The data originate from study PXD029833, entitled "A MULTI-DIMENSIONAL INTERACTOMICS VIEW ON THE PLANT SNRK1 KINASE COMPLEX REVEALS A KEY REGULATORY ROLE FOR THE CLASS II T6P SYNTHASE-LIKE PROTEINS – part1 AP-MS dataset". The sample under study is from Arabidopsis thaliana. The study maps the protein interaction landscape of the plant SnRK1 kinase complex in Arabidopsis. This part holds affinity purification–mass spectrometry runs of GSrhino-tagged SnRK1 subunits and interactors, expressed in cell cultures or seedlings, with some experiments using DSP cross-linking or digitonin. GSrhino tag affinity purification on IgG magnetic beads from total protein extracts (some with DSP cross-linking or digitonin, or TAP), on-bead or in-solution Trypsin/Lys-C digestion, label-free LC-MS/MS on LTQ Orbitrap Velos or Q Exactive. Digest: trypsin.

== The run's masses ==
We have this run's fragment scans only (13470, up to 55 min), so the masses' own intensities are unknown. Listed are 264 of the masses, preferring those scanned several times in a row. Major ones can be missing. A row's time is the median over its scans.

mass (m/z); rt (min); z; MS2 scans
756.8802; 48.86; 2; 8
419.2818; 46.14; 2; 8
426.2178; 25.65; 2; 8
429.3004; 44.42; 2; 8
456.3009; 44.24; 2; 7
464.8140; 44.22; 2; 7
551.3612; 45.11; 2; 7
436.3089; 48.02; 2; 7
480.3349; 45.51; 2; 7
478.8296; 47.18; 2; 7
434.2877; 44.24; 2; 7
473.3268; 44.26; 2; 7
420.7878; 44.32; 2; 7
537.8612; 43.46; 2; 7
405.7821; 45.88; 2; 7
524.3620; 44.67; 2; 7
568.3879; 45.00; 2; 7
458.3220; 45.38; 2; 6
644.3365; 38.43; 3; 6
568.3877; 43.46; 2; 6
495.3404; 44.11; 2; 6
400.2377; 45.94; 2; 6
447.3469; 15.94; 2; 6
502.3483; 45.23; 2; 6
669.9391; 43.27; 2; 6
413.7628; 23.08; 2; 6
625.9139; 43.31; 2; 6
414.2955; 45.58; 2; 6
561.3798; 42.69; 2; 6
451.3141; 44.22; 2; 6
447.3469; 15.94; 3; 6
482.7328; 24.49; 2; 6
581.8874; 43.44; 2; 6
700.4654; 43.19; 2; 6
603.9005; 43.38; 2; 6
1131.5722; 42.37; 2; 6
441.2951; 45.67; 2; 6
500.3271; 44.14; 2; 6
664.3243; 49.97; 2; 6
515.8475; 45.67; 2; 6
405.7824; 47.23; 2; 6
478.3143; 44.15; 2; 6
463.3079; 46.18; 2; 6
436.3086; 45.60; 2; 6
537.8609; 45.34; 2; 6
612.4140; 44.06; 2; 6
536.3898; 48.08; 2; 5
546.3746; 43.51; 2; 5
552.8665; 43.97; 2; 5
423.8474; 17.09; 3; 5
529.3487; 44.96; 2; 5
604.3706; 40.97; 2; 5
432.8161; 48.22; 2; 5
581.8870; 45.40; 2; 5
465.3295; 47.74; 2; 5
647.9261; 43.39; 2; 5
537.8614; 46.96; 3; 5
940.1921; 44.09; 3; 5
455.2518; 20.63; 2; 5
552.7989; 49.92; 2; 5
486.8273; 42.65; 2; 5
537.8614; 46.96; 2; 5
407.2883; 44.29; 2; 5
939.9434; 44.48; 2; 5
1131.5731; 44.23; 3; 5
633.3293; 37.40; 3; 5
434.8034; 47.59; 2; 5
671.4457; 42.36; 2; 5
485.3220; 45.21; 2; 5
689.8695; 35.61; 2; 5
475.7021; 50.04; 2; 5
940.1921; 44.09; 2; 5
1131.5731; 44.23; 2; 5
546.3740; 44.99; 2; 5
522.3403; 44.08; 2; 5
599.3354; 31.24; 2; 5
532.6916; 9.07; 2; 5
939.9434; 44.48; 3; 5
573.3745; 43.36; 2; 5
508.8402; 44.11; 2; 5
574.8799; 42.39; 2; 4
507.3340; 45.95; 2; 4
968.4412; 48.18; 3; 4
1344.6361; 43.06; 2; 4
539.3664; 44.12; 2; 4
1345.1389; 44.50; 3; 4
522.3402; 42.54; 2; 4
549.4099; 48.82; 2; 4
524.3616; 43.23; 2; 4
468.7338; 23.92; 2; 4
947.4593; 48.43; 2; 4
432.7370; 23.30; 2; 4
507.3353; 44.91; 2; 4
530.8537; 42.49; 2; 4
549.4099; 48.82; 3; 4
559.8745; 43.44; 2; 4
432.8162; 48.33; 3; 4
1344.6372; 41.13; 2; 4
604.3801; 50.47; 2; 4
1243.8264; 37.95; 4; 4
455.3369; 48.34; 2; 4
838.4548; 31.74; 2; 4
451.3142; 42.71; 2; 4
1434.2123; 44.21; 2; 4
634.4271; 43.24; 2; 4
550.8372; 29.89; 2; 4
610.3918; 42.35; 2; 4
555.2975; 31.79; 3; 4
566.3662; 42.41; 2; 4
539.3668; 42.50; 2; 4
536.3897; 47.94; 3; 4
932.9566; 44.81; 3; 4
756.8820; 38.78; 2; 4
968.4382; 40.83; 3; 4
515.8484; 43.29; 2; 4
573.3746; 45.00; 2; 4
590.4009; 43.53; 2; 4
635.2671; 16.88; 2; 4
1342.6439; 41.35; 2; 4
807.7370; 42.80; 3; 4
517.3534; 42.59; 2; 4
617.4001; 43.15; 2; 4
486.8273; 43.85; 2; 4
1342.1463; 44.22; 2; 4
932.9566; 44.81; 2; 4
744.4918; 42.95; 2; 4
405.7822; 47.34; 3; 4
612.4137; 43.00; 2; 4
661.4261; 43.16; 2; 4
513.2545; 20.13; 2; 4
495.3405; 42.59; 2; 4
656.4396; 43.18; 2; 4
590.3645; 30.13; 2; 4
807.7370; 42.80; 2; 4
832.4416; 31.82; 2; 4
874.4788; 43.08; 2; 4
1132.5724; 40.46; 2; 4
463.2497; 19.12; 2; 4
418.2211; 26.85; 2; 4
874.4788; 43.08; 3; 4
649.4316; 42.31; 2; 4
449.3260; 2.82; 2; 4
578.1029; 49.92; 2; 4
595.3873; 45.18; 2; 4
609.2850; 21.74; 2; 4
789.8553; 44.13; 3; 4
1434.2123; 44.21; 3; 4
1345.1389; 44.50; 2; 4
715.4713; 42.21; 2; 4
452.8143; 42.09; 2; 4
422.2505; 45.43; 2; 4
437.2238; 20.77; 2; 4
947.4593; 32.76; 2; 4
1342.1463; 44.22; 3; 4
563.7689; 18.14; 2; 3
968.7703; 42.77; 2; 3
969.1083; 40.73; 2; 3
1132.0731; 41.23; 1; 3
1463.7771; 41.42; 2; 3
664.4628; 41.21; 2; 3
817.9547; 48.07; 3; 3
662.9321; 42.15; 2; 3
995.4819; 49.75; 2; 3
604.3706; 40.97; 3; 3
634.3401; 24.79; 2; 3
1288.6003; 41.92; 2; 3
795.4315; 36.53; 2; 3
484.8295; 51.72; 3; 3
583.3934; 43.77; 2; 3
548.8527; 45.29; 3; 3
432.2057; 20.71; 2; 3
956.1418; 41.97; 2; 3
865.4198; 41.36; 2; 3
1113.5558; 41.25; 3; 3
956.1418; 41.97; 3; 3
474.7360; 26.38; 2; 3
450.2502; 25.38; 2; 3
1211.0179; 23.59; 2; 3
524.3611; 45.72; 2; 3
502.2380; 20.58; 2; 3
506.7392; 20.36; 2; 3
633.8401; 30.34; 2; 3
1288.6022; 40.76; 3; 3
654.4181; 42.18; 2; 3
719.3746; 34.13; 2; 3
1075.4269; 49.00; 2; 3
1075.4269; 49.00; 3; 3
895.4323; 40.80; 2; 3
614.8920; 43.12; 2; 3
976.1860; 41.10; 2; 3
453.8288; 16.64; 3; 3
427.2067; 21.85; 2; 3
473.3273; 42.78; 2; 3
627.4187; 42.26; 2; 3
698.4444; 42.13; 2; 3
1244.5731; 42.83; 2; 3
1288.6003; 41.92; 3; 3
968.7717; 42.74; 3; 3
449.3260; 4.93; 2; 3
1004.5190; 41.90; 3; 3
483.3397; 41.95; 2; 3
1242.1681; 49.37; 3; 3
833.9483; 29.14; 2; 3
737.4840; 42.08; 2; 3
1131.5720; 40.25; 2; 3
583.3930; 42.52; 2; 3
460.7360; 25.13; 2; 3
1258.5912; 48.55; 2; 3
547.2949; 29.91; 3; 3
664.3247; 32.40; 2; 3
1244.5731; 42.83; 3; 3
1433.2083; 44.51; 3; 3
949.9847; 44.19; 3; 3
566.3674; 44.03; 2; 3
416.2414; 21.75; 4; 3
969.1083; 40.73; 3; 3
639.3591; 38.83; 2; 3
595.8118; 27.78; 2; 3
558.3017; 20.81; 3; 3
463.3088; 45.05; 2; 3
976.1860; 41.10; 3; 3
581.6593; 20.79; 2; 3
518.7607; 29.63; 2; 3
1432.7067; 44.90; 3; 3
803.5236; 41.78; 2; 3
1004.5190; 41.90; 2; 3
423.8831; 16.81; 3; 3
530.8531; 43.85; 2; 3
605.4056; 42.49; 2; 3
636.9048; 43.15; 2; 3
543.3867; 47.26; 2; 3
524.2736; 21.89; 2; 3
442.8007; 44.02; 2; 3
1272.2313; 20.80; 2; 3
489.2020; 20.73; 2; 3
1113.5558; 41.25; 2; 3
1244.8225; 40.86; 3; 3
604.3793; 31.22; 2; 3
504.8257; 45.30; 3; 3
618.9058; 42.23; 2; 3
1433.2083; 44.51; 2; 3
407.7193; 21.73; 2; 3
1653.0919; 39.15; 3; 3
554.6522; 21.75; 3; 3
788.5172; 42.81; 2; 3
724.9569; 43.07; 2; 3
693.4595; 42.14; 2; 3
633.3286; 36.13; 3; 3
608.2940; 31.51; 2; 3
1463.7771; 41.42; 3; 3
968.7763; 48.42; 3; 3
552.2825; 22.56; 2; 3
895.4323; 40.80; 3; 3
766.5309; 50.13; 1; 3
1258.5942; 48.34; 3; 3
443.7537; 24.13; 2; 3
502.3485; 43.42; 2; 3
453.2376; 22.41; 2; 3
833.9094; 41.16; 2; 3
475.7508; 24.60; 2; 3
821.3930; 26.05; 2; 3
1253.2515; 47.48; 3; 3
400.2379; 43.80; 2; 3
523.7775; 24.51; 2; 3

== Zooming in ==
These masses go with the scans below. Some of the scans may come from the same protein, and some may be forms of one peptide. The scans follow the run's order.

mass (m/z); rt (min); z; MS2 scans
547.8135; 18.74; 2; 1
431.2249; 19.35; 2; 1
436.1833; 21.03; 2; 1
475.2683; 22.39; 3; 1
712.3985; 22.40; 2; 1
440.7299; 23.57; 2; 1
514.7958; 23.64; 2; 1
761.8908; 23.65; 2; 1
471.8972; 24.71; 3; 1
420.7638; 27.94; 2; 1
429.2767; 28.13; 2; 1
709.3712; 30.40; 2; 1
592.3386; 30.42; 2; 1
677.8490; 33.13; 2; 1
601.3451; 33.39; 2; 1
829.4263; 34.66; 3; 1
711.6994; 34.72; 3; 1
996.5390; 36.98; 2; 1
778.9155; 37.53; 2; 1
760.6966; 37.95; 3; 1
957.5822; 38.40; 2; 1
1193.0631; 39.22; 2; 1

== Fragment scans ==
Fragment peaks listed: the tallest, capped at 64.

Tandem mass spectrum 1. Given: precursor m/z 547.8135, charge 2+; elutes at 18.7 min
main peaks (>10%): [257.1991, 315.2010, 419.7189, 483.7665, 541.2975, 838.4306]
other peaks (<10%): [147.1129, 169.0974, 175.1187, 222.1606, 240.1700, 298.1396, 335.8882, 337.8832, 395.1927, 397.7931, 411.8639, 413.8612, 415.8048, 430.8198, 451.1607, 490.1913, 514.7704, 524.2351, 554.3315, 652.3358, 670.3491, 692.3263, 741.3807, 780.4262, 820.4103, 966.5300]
Fragment ions: {"y1 +K": 147.1129, "y3 +PA": 315.2010, "y5 +PE": 541.2975, "y6 +E": 670.3491, "y7 +A": 741.3807, "y8 +P": 838.4306, "y8 2+": 419.7189, "y9 +K": 966.5300, "y9 2+": 483.7665, "b2 +KK": 257.1991, "b5 +PAE": 554.3315, "b7 +PE": 780.4262, "y6-H2O": 652.3358, "y8-H2O": 820.4103, "b2-NH3": 240.1700, "int. PA": 169.0974, "int. PAE": 298.1396, "int. PAEP": 395.1927, "int. PAEPE": 524.2351}
Sequences that fit: {"KKPAEPEPAK": "very high"}
Protein: Nucleic acid-binding, OB-fold-like protein (At2g40660, Q93VB0)

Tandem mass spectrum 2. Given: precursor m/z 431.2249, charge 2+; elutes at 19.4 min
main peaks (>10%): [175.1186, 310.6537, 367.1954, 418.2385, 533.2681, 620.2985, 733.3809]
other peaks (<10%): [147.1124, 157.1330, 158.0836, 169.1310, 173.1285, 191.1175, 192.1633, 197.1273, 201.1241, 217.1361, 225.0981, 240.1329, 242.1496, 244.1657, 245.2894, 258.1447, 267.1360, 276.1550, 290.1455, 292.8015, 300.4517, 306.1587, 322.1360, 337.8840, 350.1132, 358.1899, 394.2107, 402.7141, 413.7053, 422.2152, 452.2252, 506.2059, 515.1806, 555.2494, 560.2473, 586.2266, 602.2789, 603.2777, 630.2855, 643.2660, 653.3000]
Fragment ions: {"y1 +R": 175.1186, "y2 +D": 290.1455, "y3 +K": 418.2385, "y4 +D": 533.2681, "y4 2+": 267.1360, "y5 +S": 620.2985, "y5 2+": 310.6537, "y6 +L": 733.3809, "y6 2+": 367.1954, "y7 2+ +A": 402.7141, "b3 +GAL": 242.1496, "y5-NH3": 603.2777, "y6-H2O 2+": 358.1899, "parent-H2O 2+": 422.2152, "int. LS-CO": 173.1285, "int. LS": 201.1241}
Sequences that fit: {"GALSDKDR": "very high"}
Protein: Eukaryotic translation initiation factor isoform 4G-2 (EIF(ISO)4G2, O82233)

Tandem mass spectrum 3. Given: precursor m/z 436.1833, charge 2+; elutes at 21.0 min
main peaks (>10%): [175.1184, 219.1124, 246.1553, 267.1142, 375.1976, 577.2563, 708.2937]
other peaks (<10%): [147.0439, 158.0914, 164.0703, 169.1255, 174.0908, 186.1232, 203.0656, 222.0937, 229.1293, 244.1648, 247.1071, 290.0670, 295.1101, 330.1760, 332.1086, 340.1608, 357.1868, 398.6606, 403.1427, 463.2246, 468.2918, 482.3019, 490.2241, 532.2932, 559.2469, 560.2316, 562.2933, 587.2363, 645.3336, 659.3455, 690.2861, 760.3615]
Fragment ions: {"y1 +R": 175.1184, "y2 +A": 246.1553, "y3 +E": 375.1976, "y4 +D": 490.2241, "y5 +S": 577.2563, "y6 +M": 708.2937, "b2 +YM": 295.1101, "y1-NH3": 158.0914, "y2-NH3": 229.1293, "y3-H2O": 357.1868, "y5-H2O": 559.2469, "y5-NH3": 560.2316, "y6-H2O": 690.2861, "a2": 267.1142, "int. SD": 203.0656, "int. SDE": 332.1086, "int. SDEA": 403.1427}
Sequences that fit: {"YMSDEAR": "very high"}
Protein: Eukaryotic translation initiation factor 4C (MXH1.2, F4K1D3)

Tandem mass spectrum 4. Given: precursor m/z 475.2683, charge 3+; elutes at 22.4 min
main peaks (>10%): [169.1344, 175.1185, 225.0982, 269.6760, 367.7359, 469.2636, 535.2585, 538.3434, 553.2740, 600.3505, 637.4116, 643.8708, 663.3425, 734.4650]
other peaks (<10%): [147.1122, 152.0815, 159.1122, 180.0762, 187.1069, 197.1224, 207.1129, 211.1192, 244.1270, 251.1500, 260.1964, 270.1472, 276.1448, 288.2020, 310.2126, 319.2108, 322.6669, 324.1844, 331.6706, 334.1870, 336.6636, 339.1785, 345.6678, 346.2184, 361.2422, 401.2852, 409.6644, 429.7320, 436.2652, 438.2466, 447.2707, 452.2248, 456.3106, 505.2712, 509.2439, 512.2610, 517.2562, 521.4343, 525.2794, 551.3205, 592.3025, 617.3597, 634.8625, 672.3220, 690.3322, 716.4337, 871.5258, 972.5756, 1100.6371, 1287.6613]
Fragment ions: {"y1 +R": 175.1185, "y2 +I": 288.2020, "y3 +L": 401.2852, "y4 +H": 538.3434, "y4 2+": 269.6760, "y5 +V": 637.4116, "y5 2+": 319.2108, "y6 +P": 734.4650, "y6 2+": 367.7359, "y7 +H": 871.5258, "y7 2+": 436.2652, "y8 +T": 972.5756, "y10 +GA": 1100.6371, "y11 2+ +V": 600.3505, "y12 2+ +S": 643.8708, "b2 +HS": 225.0982, "b5 +VGA": 452.2248, "b6 +T": 553.2740, "b7 +H": 690.3322, "b7 2+": 345.6678, "b10 2+ +PVH": 512.2610, "y12-H2O 2+": 634.8625, "b6-H2O": 535.2585, "b7-H2O": 672.3220, "b7-H2O 2+": 336.6636, "a6": 525.2794, "parent-H2O 3+": 469.2636, "int. SV-CO": 159.1122, "int. SV": 187.1069, "int. SVG": 244.1270, "int. HL": 251.1500, "int. HPV": 334.1870, "int. PVHL": 447.2707}
Sequences that fit: {"HSVGATHPVHLIR": "very high"}
Protein: Ricin B-like lectin EULS3 (EULS3, Q945P1)

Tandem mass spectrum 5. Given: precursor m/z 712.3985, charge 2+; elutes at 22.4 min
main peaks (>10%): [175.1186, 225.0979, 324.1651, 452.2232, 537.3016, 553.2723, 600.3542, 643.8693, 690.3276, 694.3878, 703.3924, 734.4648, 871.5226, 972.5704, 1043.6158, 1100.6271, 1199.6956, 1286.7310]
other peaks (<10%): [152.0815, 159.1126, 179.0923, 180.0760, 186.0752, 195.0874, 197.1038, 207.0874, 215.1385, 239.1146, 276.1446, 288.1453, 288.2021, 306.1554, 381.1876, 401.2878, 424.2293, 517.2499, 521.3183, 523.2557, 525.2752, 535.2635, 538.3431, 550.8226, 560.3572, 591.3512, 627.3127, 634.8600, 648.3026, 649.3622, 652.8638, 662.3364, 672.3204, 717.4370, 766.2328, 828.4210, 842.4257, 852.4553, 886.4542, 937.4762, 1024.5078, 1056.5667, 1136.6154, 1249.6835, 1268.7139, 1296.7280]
Same neutral mass as scan 4, at another charge and at about the same time. The peaks in common include scan 4's y3, y4, y6, y7, y8, y10, y11 2+ and y12 2+.
Fragment ions: {"y1 +R": 175.1186, "y2 +I": 288.2021, "y3 +L": 401.2878, "y4 +H": 538.3431, "y6 +PV": 734.4648, "y7 +H": 871.5226, "y8 +T": 972.5704, "y9 +A": 1043.6158, "y10 +G": 1100.6271, "y10 2+": 550.8226, "y11 +V": 1199.6956, "y11 2+": 600.3542, "y12 +S": 1286.7310, "y12 2+": 643.8693, "b2 +HS": 225.0979, "b3 +V": 324.1651, "b4 +G": 381.1876, "b5 +A": 452.2232, "b6 +T": 553.2723, "b7 +H": 690.3276, "b9 +PV": 886.4542, "b12 +HLI": 1249.6835, "y4-NH3": 521.3183, "y6-NH3": 717.4370, "y11-H2O 2+": 591.3512, "y12-H2O": 1268.7139, "y12-H2O 2+": 634.8600, "b2-H2O": 207.0874, "b3-H2O": 306.1554, "b6-H2O": 535.2635, "b7-H2O": 672.3204, "a2": 197.1038, "a5": 424.2293, "a6": 525.2752, "a7": 662.3364, "parent-H2O 2+": 703.3924, "int. TH": 239.1146, "int. PVHLI": 560.3572}
Sequences that fit: {"HSVGATHPVHLIR": "very high"}
Protein: Ricin B-like lectin EULS3 (EULS3, Q945P1)

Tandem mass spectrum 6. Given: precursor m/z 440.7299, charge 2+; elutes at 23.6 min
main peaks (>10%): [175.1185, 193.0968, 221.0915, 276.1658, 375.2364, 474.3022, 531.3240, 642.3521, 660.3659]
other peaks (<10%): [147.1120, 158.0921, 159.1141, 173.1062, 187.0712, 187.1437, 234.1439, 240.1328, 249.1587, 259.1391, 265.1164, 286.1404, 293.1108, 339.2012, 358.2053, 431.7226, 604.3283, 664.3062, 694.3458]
Fragment ions: {"y1 +R": 175.1185, "y2 +T": 276.1658, "y3 +V": 375.2364, "y4 +V": 474.3022, "y5 +G": 531.3240, "y6 +E": 660.3659, "b2 +GY": 221.0915, "y1-NH3": 158.0921, "y2-NH3": 259.1391, "y3-NH3": 358.2053, "y6-H2O": 642.3521, "a2": 193.0968, "parent-H2O 2+": 431.7226, "int. EG": 187.0712, "int. YE-CO": 265.1164, "int. EGV": 286.1404, "int. YE": 293.1108}
Sequences that fit: {"GYEGVVTR": "very high"}
Protein: Large ribosomal subunit protein uL3z (ARP1, P17094) (or a close relative)

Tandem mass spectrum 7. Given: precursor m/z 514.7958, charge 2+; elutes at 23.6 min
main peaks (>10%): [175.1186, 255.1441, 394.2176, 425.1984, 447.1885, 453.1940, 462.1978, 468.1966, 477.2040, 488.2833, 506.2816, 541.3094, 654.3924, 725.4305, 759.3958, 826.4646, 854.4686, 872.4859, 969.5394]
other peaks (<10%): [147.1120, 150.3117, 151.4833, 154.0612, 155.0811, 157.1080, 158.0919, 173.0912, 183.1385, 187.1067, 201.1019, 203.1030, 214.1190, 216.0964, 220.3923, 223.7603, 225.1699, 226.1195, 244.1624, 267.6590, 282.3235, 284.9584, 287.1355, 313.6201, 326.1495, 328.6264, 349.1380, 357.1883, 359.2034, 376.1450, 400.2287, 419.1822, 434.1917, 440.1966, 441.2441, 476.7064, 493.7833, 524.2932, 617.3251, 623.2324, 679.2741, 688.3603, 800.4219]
Fragment ions: {"y1 +R": 175.1186, "y4 +LAE": 488.2833, "y5 +E": 617.3251, "y6 +A": 688.3603, "y7 +A": 759.3958, "y8 +L": 872.4859, "b5": 541.3094, "b6 +L": 654.3924, "b7 +A": 725.4305, "b8 +E": 854.4686, "y1-H2O": 157.1080, "y1-NH3": 158.0919, "y2-NH3": 287.1355, "y3-H2O": 357.1883, "parent-NH3 2+": 506.2816}
Sequences that fit: {"RLAAELAER": "very high"}
Protein: Eukaryotic translation initiation factor 3 subunit A (TIF3A1, Q9LD55)

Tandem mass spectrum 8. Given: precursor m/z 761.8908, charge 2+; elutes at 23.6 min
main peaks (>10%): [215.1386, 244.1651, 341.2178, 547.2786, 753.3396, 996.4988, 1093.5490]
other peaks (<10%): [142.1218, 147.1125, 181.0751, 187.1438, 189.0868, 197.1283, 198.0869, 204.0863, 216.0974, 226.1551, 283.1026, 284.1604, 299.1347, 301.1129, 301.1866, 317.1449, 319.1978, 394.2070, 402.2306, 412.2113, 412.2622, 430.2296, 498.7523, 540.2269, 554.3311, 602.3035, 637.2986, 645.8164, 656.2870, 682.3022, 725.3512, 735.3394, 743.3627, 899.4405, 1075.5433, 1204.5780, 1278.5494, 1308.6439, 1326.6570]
Fragment ions: {"y1 +K": 147.1125, "y2 +P": 244.1651, "y3 +P": 341.2178, "y6 +AAA": 554.3311, "y9 +SEE": 899.4405, "y10 +P": 996.4988, "y10 2+": 498.7523, "y11 +P": 1093.5490, "y11 2+": 547.2786, "y13 +SQ": 1308.6439, "b2 +LT": 215.1386, "b4 +SQ": 430.2296, "y2-H2O": 226.1551, "y11-H2O": 1075.5433, "y12-NH3": 1204.5780, "y12-H2O 2+": 602.3035, "y13-H2O 2+": 645.8164, "b2-H2O": 197.1283, "b3-H2O": 284.1604, "a2": 187.1438, "a4": 402.2306, "int. TS": 189.0868, "int. SQ-H2O": 198.0869, "int. SQ": 216.0974, "int. TSQ-H2O": 299.1347, "int. TSQ": 317.1449, "int. PPSEE": 540.2269}
Sequences that fit: {"LTSQPPSEEAAAPPK": "very high"}
Protein: Clathrin light chain 2 (CLC2, O04209)

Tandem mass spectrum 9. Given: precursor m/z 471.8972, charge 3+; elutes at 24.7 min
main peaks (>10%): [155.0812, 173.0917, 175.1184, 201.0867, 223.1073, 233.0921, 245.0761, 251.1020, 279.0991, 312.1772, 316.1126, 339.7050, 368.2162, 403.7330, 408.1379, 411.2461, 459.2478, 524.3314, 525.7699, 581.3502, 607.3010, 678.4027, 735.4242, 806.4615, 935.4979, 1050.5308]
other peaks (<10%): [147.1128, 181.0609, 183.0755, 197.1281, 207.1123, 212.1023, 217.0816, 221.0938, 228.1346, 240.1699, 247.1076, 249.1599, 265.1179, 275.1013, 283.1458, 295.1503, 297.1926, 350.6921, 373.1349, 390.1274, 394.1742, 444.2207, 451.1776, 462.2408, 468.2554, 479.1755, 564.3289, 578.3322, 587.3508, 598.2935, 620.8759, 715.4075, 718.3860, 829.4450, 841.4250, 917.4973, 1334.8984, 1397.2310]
Fragment ions: {"y1 +R": 175.1184, "y2 +H": 312.1772, "y3 +V": 411.2461, "y4 +I": 524.3314, "y5 +G": 581.3502, "y6 +P": 678.4027, "y6 2+": 339.7050, "y7 +G": 735.4242, "y7 2+": 368.2162, "y8 +A": 806.4615, "y8 2+": 403.7330, "y9 +E": 935.4979, "y9 2+": 468.2554, "y10 +D": 1050.5308, "y10 2+": 525.7699, "y11 2+ +Y": 607.3010, "b2 +AE": 201.0867, "b4 +YD": 479.1755, "y2-NH3": 295.1503, "y5-NH3": 564.3289, "y9-H2O": 917.4973, "y9-H2O 2+": 459.2478, "y11-H2O 2+": 598.2935, "b2-H2O": 183.0755, "a2": 173.0917, "int. GP": 155.0812, "int. GPG": 212.1023, "int. DE-CO": 217.0816, "int. DE": 245.0761, "int. YD-CO": 251.1020, "int. YD": 279.0991, "int. DEA": 316.1126, "int. DEAG": 373.1349, "int. EYD-H2O": 390.1274, "int. EYD": 408.1379}
Sequences that fit: {"AEYDEAGPGIVHR": "very high"}
Protein: Actin-8 (ACT8, Q96293) (or a close relative)

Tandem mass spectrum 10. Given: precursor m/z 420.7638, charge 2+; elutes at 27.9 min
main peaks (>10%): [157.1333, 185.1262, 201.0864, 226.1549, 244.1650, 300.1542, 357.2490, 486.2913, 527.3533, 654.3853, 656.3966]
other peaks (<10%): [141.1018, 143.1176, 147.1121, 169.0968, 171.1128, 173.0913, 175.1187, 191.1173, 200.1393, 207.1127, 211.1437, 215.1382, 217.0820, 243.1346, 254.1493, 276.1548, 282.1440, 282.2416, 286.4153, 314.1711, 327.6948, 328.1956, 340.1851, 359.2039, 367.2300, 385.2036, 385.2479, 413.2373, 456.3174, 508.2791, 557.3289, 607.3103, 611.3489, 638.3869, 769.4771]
Fragment ions: {"y1 +K": 147.1121, "y2 +P": 244.1650, "y3 +L": 357.2490, "y4 +V": 456.3174, "y5 +A": 527.3533, "y6 +E": 656.3966, "y7 +I": 769.4771, "y7 2+": 385.2479, "b2 +AI": 185.1262, "b3 +E": 314.1711, "b4 +A": 385.2036, "y2-H2O": 226.1549, "y6-H2O": 638.3869, "a2": 157.1333, "int. AV-CO": 143.1176, "int. AV": 171.1128, "int. EA-CO": 173.0913, "int. EA": 201.0864, "int. LP": 211.1437, "int. IE-CO": 215.1382, "int. IE": 243.1346, "int. EAV-H2O": 282.1440, "int. EAV": 300.1542, "int. IEAV": 413.2373}
Sequences that fit: {"AIEAVLPK": "high"}

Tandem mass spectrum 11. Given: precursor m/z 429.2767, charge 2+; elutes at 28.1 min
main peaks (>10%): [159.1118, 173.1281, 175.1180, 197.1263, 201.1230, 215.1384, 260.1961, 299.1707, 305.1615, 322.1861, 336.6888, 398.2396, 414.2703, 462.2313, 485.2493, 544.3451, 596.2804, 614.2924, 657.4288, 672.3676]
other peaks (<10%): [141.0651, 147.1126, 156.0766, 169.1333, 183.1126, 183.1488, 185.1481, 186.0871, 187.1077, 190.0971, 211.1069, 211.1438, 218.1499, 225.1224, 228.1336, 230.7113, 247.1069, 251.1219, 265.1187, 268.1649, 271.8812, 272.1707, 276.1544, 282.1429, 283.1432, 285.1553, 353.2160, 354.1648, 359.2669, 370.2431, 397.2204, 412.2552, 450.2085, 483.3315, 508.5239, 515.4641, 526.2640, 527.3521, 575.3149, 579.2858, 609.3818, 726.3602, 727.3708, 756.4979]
Fragment ions: {"y1 +K": 147.1126, "y2 +I": 260.1961, "y3 +V": 359.2669, "y5 +NA": 544.3451, "y6 +L": 657.4288, "y7 +V": 756.4979, "b2 +TV": 201.1230, "y7-NH3 2+": 370.2431, "b2-H2O": 183.1126, "a2": 173.1281, "int. NAV": 285.1553, "int. LNA": 299.1707, "int. VLNA": 398.2396}
Sequences that fit: {"TVLNAVIK": "moderate"}
Protein: Eukaryotic translation initiation factor isoform 4G-2 (EIF(ISO)4G2, O82233), if the peptide is right

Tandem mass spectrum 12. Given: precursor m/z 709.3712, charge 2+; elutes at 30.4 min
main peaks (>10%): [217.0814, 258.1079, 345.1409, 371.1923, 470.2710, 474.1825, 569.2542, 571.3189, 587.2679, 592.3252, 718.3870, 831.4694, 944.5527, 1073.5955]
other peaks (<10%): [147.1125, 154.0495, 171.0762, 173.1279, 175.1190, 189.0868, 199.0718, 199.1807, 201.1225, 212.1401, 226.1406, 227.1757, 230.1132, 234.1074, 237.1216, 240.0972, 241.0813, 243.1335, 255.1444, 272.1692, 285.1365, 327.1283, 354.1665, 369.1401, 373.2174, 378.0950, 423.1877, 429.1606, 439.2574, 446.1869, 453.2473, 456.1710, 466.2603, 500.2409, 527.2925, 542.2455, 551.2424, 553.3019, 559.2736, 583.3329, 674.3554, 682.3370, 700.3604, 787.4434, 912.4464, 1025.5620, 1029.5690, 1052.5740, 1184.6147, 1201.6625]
Fragment ions: {"y1 +R": 175.1190, "y2 +P": 272.1692, "y3 +T": 373.2174, "y4 +P": 470.2710, "y5 +T": 571.3189, "y6 +F": 718.3870, "y7 +I": 831.4694, "y8 +L": 944.5527, "y9 +E": 1073.5955, "y10 +Q": 1201.6625, "b2 +SE": 217.0814, "b3 +Q": 345.1409, "b4 +E": 474.1825, "b5 +L": 587.2679, "y2-NH3": 255.1444, "y4-NH3": 453.2473, "y5-H2O": 553.3019, "y10-NH3": 1184.6147, "y10-H2O 2+": 592.3252, "b2-H2O": 199.0718, "b3-H2O": 327.1283, "b4-H2O": 456.1710, "b5-H2O": 569.2542, "b6-H2O": 682.3370, "a2": 189.0868, "a4": 446.1869, "a5": 559.2736, "int. LI-CO": 199.1807, "int. LI": 227.1757, "int. EQ-CO": 230.1132, "int. EQ-H2O": 240.0972, "int. EL": 243.1335, "int. EQ": 258.1079, "int. QEL": 371.1923}
Sequences that fit: {"SEQELIFTPTPR": "very high"}
Protein: Probable pre-mRNA-splicing factor ATP-dependent RNA helicase DEAH9 (At4g18465, F4JRJ6)

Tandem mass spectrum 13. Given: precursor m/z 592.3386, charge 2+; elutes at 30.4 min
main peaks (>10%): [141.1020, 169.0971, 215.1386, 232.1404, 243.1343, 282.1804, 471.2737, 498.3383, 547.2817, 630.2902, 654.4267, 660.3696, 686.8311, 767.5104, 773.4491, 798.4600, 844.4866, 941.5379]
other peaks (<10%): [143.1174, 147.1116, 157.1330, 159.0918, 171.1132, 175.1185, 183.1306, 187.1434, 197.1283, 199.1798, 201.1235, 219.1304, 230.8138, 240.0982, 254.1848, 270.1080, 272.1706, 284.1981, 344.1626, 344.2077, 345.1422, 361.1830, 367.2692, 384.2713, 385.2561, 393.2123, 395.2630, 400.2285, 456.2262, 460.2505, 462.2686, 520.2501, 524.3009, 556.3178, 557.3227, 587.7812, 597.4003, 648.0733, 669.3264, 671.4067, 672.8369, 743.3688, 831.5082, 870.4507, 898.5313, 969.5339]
Fragment ions: {"y1 +R": 175.1185, "y2 +G": 232.1404, "y3 +E": 361.1830, "y4 +V": 460.2505, "y5 +S": 547.2817, "y6 +L": 660.3696, "y7 +I": 773.4491, "y8 +A": 844.4866, "y9 +P": 941.5379, "y9 2+": 471.2737, "b2 +LE": 243.1343, "y9-H2O 2+": 462.2686, "b4-H2O": 393.2123, "a2": 215.1386, "int. PA-CO": 141.1020, "int. PA": 169.0971, "int. LS": 201.1235, "int. PAI": 282.1804, "int. PAIL": 395.2630}
Sequences that fit: {"LEPAILSVEGR": "very high"}
Protein: Probable pre-mRNA-splicing factor ATP-dependent RNA helicase DEAH9 (At4g18465, F4JRJ6)

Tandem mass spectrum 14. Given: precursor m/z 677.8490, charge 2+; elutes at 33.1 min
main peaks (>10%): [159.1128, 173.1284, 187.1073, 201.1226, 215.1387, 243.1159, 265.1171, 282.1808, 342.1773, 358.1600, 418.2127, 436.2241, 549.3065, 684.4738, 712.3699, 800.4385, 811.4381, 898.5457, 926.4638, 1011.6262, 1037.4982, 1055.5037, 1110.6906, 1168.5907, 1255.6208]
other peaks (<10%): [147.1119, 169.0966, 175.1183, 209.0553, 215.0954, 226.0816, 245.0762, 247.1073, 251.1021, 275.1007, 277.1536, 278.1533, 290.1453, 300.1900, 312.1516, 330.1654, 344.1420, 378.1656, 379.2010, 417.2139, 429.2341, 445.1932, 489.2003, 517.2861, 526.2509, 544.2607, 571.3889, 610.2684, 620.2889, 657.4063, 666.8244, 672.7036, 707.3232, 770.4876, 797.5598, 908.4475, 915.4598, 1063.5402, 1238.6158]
Fragment ions: {"y1 +K": 147.1119, "y2 +M": 278.1533, "y3 +T": 379.2010, "y4 +G": 436.2241, "y5 +L": 549.3065, "y6 +Y": 712.3699, "y7 +V": 811.4381, "y8 +D": 926.4638, "y9 +E": 1055.5037, "y10 +L": 1168.5907, "y11 +S": 1255.6208, "b2 +VS": 187.1073, "b3 +L": 300.1900, "b4 +E": 429.2341, "b5 +D": 544.2607, "y4-H2O": 418.2127, "y8-H2O": 908.4475, "y9-H2O": 1037.4982, "b2-H2O": 169.0966, "b3-H2O": 282.1808, "b5-H2O": 526.2509, "a2": 159.1128, "int. SL-CO": 173.1284, "int. SL": 201.1226, "int. ED": 245.0762, "int. YL": 277.1536, "int. SLE": 330.1654, "int. EDV": 344.1420, "int. LED": 358.1600, "int. DVY": 378.1656, "int. SLED": 445.1932}
Sequences that fit: {"VSLEDVYLGTMK": "very high"}
Protein: Chaperone protein dnaJ 3 (ATJ3, Q94AW8)
Probably co-isolated: NQVLQLQQILR, 2+, precursor 676.91. Ions: y1 175.1183, b3 342.1773, y5 657.4063, y6 770.4876, y7 898.5457, y8 1011.6262

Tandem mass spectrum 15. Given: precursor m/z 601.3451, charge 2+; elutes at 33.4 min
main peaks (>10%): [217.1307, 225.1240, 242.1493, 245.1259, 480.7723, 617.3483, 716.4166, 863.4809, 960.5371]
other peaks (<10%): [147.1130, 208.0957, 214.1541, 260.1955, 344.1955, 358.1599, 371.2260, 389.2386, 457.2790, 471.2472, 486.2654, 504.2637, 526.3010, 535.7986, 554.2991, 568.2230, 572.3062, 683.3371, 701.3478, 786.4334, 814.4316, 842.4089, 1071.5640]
Fragment ions: {"y1 +K": 147.1130, "y2 +L": 260.1955, "y3 +E": 389.2386, "y4 +D": 504.2637, "y5 +L": 617.3483, "y6 +V": 716.4166, "y7 +F": 863.4809, "y8 +P": 960.5371, "y8 2+": 480.7723, "b2 +IQ": 242.1493, "b4 +PF": 486.2654, "y3-H2O": 371.2260, "y9-NH3": 1071.5640, "y9-H2O 2+": 535.7986, "b2-NH3": 225.1240, "a2": 214.1541, "int. PF-CO": 217.1307, "int. PF": 245.1259, "int. PFV": 344.1955, "int. LDE": 358.1599, "int. PFVL": 457.2790, "int. LDEL": 471.2472, "int. PFVLD": 572.3062, "int. PFVLDE": 701.3478}
Sequences that fit: {"IQPFVLDELK": "very high"}
Protein: Probable mediator of RNA polymerase II transcription subunit 19b (MED19B, Q6NQD9)

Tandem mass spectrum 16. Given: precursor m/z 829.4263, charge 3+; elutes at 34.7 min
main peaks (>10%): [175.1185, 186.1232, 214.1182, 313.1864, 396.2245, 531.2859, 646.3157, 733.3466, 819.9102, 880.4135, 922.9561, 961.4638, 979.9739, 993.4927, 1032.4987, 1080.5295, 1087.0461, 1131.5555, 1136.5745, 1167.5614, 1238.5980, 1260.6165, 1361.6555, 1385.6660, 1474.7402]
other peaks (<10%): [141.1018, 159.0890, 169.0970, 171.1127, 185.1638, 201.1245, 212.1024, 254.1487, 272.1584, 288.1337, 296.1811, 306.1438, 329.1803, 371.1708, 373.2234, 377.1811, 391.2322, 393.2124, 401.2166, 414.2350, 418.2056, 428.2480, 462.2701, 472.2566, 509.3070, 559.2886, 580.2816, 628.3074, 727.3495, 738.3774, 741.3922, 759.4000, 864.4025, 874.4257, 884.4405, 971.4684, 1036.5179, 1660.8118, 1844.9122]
Fragment ions: {"y1 +R": 175.1185, "y4 +YQN": 580.2816, "y5 +F": 727.3495, "y6 +H": 864.4025, "y7 +P": 961.4638, "y8 +A": 1032.4987, "y9 +V": 1131.5555, "y10 +E": 1260.6165, "y11 +T": 1361.6555, "y12 +L": 1474.7402, "y13 +W": 1660.8118, "y14 2+ +S": 874.4257, "y15 +P": 1844.9122, "y15 2+": 922.9561, "y16 2+ +N": 979.9739, "y17 2+ +I": 1036.5179, "y18 2+ +T": 1087.0461, "y19 2+ +V": 1136.5745, "b2 +NV": 214.1182, "b3 +V": 313.1864, "b4 +T": 414.2350, "y16-NH3 2+": 971.4684, "b4-H2O": 396.2245, "b5-H2O": 509.3070, "a2": 186.1232, "int. AP-CO": 141.1018, "int. AP": 169.0970, "int. VA": 171.1127, "int. VT": 201.1245, "int. NP": 212.1024, "int. TIN": 329.1803, "int. PSW": 371.1708, "int. WLT": 401.2166, "int. VTIN": 428.2480, "immonium W": 159.0890}
Sequences that fit: {"NVVTINPSWLTEVAPHFYQNR selected as M+1": "very high"}
Protein: Probable pre-mRNA-splicing factor ATP-dependent RNA helicase DEAH9 (At4g18465, F4JRJ6)

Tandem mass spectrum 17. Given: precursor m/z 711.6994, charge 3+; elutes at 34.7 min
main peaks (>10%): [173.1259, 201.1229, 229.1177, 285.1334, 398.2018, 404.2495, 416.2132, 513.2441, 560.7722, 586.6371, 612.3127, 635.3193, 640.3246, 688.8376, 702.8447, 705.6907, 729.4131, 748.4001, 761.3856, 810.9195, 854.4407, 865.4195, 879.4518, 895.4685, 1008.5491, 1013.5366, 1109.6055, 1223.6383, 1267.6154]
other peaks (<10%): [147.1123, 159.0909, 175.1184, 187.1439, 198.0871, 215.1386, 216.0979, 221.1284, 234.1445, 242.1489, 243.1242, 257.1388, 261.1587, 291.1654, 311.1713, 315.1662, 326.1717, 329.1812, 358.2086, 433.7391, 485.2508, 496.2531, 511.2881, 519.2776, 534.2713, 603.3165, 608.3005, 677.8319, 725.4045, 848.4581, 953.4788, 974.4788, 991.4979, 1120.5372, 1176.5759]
Fragment ions: {"y1 +K": 147.1123, "y2 +S": 234.1445, "y3 +G": 291.1654, "y4 +L": 404.2495, "y5 +D": 519.2776, "y7 +PL": 729.4131, "y8 2+ +H": 433.7391, "y9 +F": 1013.5366, "y11 2+ +HE": 640.3246, "y13 2+ +LE": 761.3856, "y14 2+ +V": 810.9195, "y15 2+ +H": 879.4518, "y15 3+": 586.6371, "b2 +DL": 229.1177, "b4 +FH": 513.2441, "b5 +V": 612.3127, "b7 +LE": 854.4407, "b8 +H": 991.4979, "b8 2+": 496.2531, "b9 +E": 1120.5372, "b9 2+": 560.7722, "b10 +F": 1267.6154, "b14 2+": 865.4195, "y8-H2O": 848.4581, "a2": 201.1229, "a4": 485.2508, "parent-H2O 3+": 705.6907, "int. FH-CO": 257.1388, "int. LF": 261.1587, "int. FH": 285.1334, "int. PLD": 326.1717}
Sequences that fit: {"DLFHVLEHEFHPLDLGSK": "very high"}
Protein: Eukaryotic translation initiation factor 3 subunit A (TIF3A1, Q9LD55)

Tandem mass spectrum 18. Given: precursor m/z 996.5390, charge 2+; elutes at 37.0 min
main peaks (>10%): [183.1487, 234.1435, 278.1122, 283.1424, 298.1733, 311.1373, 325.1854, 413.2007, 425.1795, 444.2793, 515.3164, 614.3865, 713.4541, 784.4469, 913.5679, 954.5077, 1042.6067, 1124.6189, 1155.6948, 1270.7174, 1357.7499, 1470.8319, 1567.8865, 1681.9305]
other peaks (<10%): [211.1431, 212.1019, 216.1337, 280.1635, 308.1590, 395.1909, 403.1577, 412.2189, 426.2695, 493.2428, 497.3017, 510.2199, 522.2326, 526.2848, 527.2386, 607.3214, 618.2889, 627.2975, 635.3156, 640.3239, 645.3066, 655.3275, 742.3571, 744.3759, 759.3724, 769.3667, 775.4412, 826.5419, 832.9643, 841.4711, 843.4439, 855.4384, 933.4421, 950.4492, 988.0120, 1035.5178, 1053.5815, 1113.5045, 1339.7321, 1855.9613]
Fragment ions: {"y2 +SK": 234.1435, "y4 +PI": 444.2793, "y5 +A": 515.3164, "y6 +V": 614.3865, "y7 +V": 713.4541, "y8 +L": 826.5419, "y9 +S": 913.5679, "y10 +E": 1042.6067, "y11 +I": 1155.6948, "y12 +D": 1270.7174, "y13 +S": 1357.7499, "y14 +I": 1470.8319, "y15 +P": 1567.8865, "y15 2+": 784.4469, "y16 +N": 1681.9305, "y16 2+": 841.4711, "b2 +FY": 311.1373, "b3 +N": 425.1795, "b4 +P": 522.2326, "b5 +I": 635.3156, "b8 +SDI": 950.4492, "y2-H2O": 216.1337, "y4-H2O": 426.2695, "y5-H2O": 497.3017, "y13-H2O": 1339.7321, "y15-H2O 2+": 775.4412, "b5-NH3": 618.2889, "a2": 283.1424, "a5": 607.3214, "parent-NH3 2+": 988.0120, "int. PI-CO": 183.1487, "int. PI": 211.1431, "int. NP": 212.1019, "int. YN": 278.1122, "int. PIS-H2O": 280.1635, "int. PIS": 298.1733, "int. NPI": 325.1854, "int. NPIS": 412.2189, "int. PISD": 413.2007, "int. PISDI": 526.2848, "int. PISDIE": 655.3275}
Sequences that fit: {"FYNPISDIESLVVAPISK": "very high"}
Protein: Probable pre-mRNA-splicing factor ATP-dependent RNA helicase DEAH9 (At4g18465, F4JRJ6)

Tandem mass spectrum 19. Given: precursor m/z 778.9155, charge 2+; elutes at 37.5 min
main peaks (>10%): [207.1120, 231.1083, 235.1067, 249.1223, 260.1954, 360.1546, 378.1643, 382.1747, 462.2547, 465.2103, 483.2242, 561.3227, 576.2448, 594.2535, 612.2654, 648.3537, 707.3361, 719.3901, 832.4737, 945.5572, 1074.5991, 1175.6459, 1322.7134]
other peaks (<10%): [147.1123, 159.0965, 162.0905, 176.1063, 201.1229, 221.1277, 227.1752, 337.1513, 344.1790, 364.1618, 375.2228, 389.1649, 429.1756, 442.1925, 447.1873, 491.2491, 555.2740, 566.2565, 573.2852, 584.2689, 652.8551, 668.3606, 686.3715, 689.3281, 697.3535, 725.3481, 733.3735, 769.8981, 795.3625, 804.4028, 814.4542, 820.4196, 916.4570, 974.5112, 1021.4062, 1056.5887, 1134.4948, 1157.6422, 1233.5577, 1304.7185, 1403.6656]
Fragment ions: {"y1 +K": 147.1123, "y2 +I": 260.1954, "y3 +D": 375.2228, "y4 +S": 462.2547, "y5 +V": 561.3227, "y6 +S": 648.3537, "y7 +A": 719.3901, "y8 +I": 832.4737, "y9 +I": 945.5572, "y10 +E": 1074.5991, "y11 +T": 1175.6459, "y12 +F": 1322.7134, "b2 +SF": 235.1067, "b3 +F": 382.1747, "b4 +T": 483.2242, "b5 +E": 612.2654, "b6 +I": 725.3481, "y10-H2O": 1056.5887, "y11-H2O": 1157.6422, "y12-H2O 2+": 652.8551, "b3-H2O": 364.1618, "b4-H2O": 465.2103, "b5-H2O": 594.2535, "b6-H2O": 707.3361, "b7-H2O": 820.4196, "a2": 207.1120, "a5": 584.2689, "a6": 697.3535, "parent-H2O 2+": 769.8981, "int. FT-CO": 221.1277, "int. II": 227.1752, "int. FT": 249.1223, "int. TEI": 344.1790, "int. FTE-H2O": 360.1546, "int. FTE": 378.1643, "int. SVSD": 389.1649, "int. FTEI": 491.2491}
Sequences that fit: {"SFFTEIIASVSDIK": "very high"}
Protein: Serine/threonine protein phosphatase 2A 55 kDa regulatory subunit B alpha isoform (PP2AB1, Q38821)

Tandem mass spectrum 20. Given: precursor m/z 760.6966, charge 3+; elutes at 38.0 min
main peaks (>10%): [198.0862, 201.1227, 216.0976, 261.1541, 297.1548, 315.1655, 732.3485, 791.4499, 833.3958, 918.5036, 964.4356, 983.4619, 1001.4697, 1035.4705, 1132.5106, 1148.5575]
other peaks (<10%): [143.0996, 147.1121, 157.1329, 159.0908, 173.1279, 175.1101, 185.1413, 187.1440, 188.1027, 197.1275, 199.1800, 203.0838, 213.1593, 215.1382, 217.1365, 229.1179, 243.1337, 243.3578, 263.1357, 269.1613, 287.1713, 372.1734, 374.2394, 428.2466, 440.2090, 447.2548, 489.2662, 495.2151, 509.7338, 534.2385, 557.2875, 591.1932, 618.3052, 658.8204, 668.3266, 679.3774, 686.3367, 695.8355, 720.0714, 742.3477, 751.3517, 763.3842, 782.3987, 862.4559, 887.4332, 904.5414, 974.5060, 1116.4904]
Fragment ions: {"y1 +K": 147.1121, "y2 +N": 261.1541, "y3 +L": 374.2394, "y4 +D": 489.2662, "y5 +E": 618.3052, "y6 +N": 732.3485, "y7 +T": 833.3958, "y8 +M": 964.4356, "y9 +A": 1035.4705, "y10 +I": 1148.5575, "y17 2+": 983.4619, "b2 +NT": 216.0976, "b3 +V": 315.1655, "b4 +L": 428.2466, "b5 +E": 557.2875, "b6 +E": 686.3367, "b9 +LSD": 1001.4697, "b10 +M": 1132.5106, "y9-NH3 2+": 509.7338, "b2-H2O": 198.0862, "b3-H2O": 297.1548, "b6-H2O": 668.3266, "b7-NH3": 782.3987, "a2": 188.1027, "a3": 287.1713, "int. TV-CO": 173.1279, "int. TV": 201.1227, "int. AM": 203.0838, "int. VL": 213.1593, "int. LE-CO": 215.1382, "int. DL": 229.1179, "int. LE": 243.1337, "int. LEE": 372.1734}
Sequences that fit: {"NTVLEELSDMIAMTNEDLNK": "very high"}
Protein: Factor of DNA methylation 1 (FDM1, Q9S9P3)

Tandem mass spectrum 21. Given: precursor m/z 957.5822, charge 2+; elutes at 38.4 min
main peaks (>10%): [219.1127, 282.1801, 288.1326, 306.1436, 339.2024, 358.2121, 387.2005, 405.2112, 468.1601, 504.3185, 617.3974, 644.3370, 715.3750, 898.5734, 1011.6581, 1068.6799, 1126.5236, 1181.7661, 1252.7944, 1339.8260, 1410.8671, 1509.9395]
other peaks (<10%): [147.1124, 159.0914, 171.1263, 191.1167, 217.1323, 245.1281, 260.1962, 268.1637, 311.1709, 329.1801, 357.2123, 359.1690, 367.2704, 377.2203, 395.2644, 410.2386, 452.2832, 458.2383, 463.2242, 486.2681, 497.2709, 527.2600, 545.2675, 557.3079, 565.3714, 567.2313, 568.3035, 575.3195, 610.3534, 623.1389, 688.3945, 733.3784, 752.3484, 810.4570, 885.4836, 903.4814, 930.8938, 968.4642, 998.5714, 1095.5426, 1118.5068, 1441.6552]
Fragment ions: {"y1 +K": 147.1124, "y2 +L": 260.1962, "y4 +PF": 504.3185, "y5 +L": 617.3974, "y8 +PAL": 898.5734, "y9 +I": 1011.6581, "y10 +G": 1068.6799, "y11 +L": 1181.7661, "y12 +A": 1252.7944, "y13 +S": 1339.8260, "y14 +A": 1410.8671, "y15 +V": 1509.9395, "b2 +AF": 219.1127, "b3 +S": 306.1436, "b4 +V": 405.2112, "b6 +VA": 575.3195, "b8 +SA": 733.3784, "b10 +LG": 903.4814, "b3-H2O": 288.1326, "b4-H2O": 387.2005, "b5-H2O": 486.2681, "b6-H2O": 557.3079, "b7-H2O": 644.3370, "b8-H2O": 715.3750, "b10-H2O": 885.4836, "b11-H2O": 998.5714, "a2": 191.1167, "a4": 377.2203, "int. PF-CO": 217.1323, "int. PF": 245.1281, "int. GIP": 268.1637, "int. IPA": 282.1801, "int. VASA": 329.1801, "int. GIPA": 339.2024, "int. SVVA": 357.2123, "int. LPF": 358.2121, "int. IPAL": 395.2644}
Sequences that fit: {"AFSVVASALGIPALLPFLK": "high"}
Protein: hypothetical protein (AN1_LOCUS26742, A0A654GF01)

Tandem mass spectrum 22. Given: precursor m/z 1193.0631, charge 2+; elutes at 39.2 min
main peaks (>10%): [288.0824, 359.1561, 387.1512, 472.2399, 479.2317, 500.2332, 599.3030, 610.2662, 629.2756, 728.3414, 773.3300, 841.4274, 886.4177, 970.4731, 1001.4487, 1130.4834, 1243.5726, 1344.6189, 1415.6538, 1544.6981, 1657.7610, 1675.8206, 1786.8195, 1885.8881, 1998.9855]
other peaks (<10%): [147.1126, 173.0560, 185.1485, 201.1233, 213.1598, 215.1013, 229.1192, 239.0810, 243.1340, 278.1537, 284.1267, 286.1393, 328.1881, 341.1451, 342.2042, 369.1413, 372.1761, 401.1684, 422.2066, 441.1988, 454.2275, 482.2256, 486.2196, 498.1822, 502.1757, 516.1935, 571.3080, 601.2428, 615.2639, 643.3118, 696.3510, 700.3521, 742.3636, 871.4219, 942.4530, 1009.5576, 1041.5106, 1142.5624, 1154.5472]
Fragment ions: {"y1 +K": 147.1126, "y2 +M": 278.1537, "y4 +GS": 422.2066, "y5 +G": 479.2317, "y6 +M": 610.2662, "y7 +Y": 773.3300, "y8 +L": 886.4177, "y9 +D": 1001.4487, "y10 +E": 1130.4834, "y11 +L": 1243.5726, "y12 +T": 1344.6189, "y13 +A": 1415.6538, "y14 +E": 1544.6981, "y15 +L": 1657.7610, "y16 +E": 1786.8195, "y17 +V": 1885.8881, "y18 +I": 1998.9855, "b2 +GD": 173.0560, "b3 +D": 288.0824, "b4 +V": 387.1512, "b5 +I": 500.2332, "b6 +V": 599.3030, "b7 +E": 728.3414, "b8 +L": 841.4274, "b9 +E": 970.4731, "b10 +A": 1041.5106, "b11 +T": 1142.5624, "b4-H2O": 369.1413, "b5-H2O": 482.2256, "a4": 359.1561, "a5": 472.2399, "a6": 571.3080, "a7": 700.3521, "int. VE-CO": 201.1233, "int. VI": 213.1598, "int. DV": 215.1013, "int. VE": 229.1192, "int. EL": 243.1340, "int. DVI": 328.1881, "int. IVE": 342.2042, "int. ELE": 372.1761}
Sequences that fit: {"GDDVIVELEATLEDLYMGGSMK": "very high"}
Protein: DnaJ protein ERDJ3B (ERDJ3B, Q9LZK5)

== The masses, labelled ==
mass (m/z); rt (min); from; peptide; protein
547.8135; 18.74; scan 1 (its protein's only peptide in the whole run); KKPAEPEPAK; Nucleic acid-binding, OB-fold-like protein (Q93VB0) (rests on one peptide)
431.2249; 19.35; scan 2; GALSDKDR; EIF(ISO)4G2
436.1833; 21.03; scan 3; YMSDEAR; MXH1.2
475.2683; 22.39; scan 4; HSVGATHPVHLIR; EULS3
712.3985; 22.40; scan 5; HSVGATHPVHLIR; EULS3
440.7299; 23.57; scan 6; GYEGVVTR; ARP1 (or a close relative)
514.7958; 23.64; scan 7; RLAAELAER; TIF3A1
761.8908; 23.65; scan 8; LTSQPPSEEAAAPPK; CLC2
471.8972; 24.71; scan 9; AEYDEAGPGIVHR; ACT8 (or a close relative)
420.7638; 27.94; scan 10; AIEAVLPK; -
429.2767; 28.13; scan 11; TVLNAVIK (uncertain); EIF(ISO)4G2, if the peptide is right
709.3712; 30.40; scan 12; SEQELIFTPTPR; At4g18465
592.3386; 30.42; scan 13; LEPAILSVEGR; At4g18465
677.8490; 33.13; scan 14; VSLEDVYLGTMK; ATJ3
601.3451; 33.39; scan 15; IQPFVLDELK; MED19B
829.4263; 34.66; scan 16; NVVTINPSWLTEVAPHFYQNR selected as M+1; At4g18465
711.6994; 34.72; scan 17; DLFHVLEHEFHPLDLGSK; TIF3A1
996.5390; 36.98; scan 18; FYNPISDIESLVVAPISK; At4g18465
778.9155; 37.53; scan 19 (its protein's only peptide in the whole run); SFFTEIIASVSDIK; PP2AB1 (rests on one peptide)
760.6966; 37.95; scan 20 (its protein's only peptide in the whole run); NTVLEELSDMIAMTNEDLNK; FDM1 (rests on one peptide)
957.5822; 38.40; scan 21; AFSVVASALGIPALLPFLK; hypothetical protein (A0A654GF01)
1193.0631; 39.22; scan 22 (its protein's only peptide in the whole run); GDDVIVELEATLEDLYMGGSMK; ERDJ3B (rests on one peptide)

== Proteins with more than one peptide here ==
- Scans 7 and 17: 2 peptides of Eukaryotic translation initiation factor 3 subunit A (TIF3A1, Q9LD55). These scans cover residues 396-413 and 607-615 of its 987 residues.
- Scans 12, 13, 16 and 18: 4 peptides of Probable pre-mRNA-splicing factor ATP-dependent RNA helicase DEAH9 (At4g18465, F4JRJ6). These scans cover residues 232-242, 321-332, 366-383 and 669-689 of its 695 residues.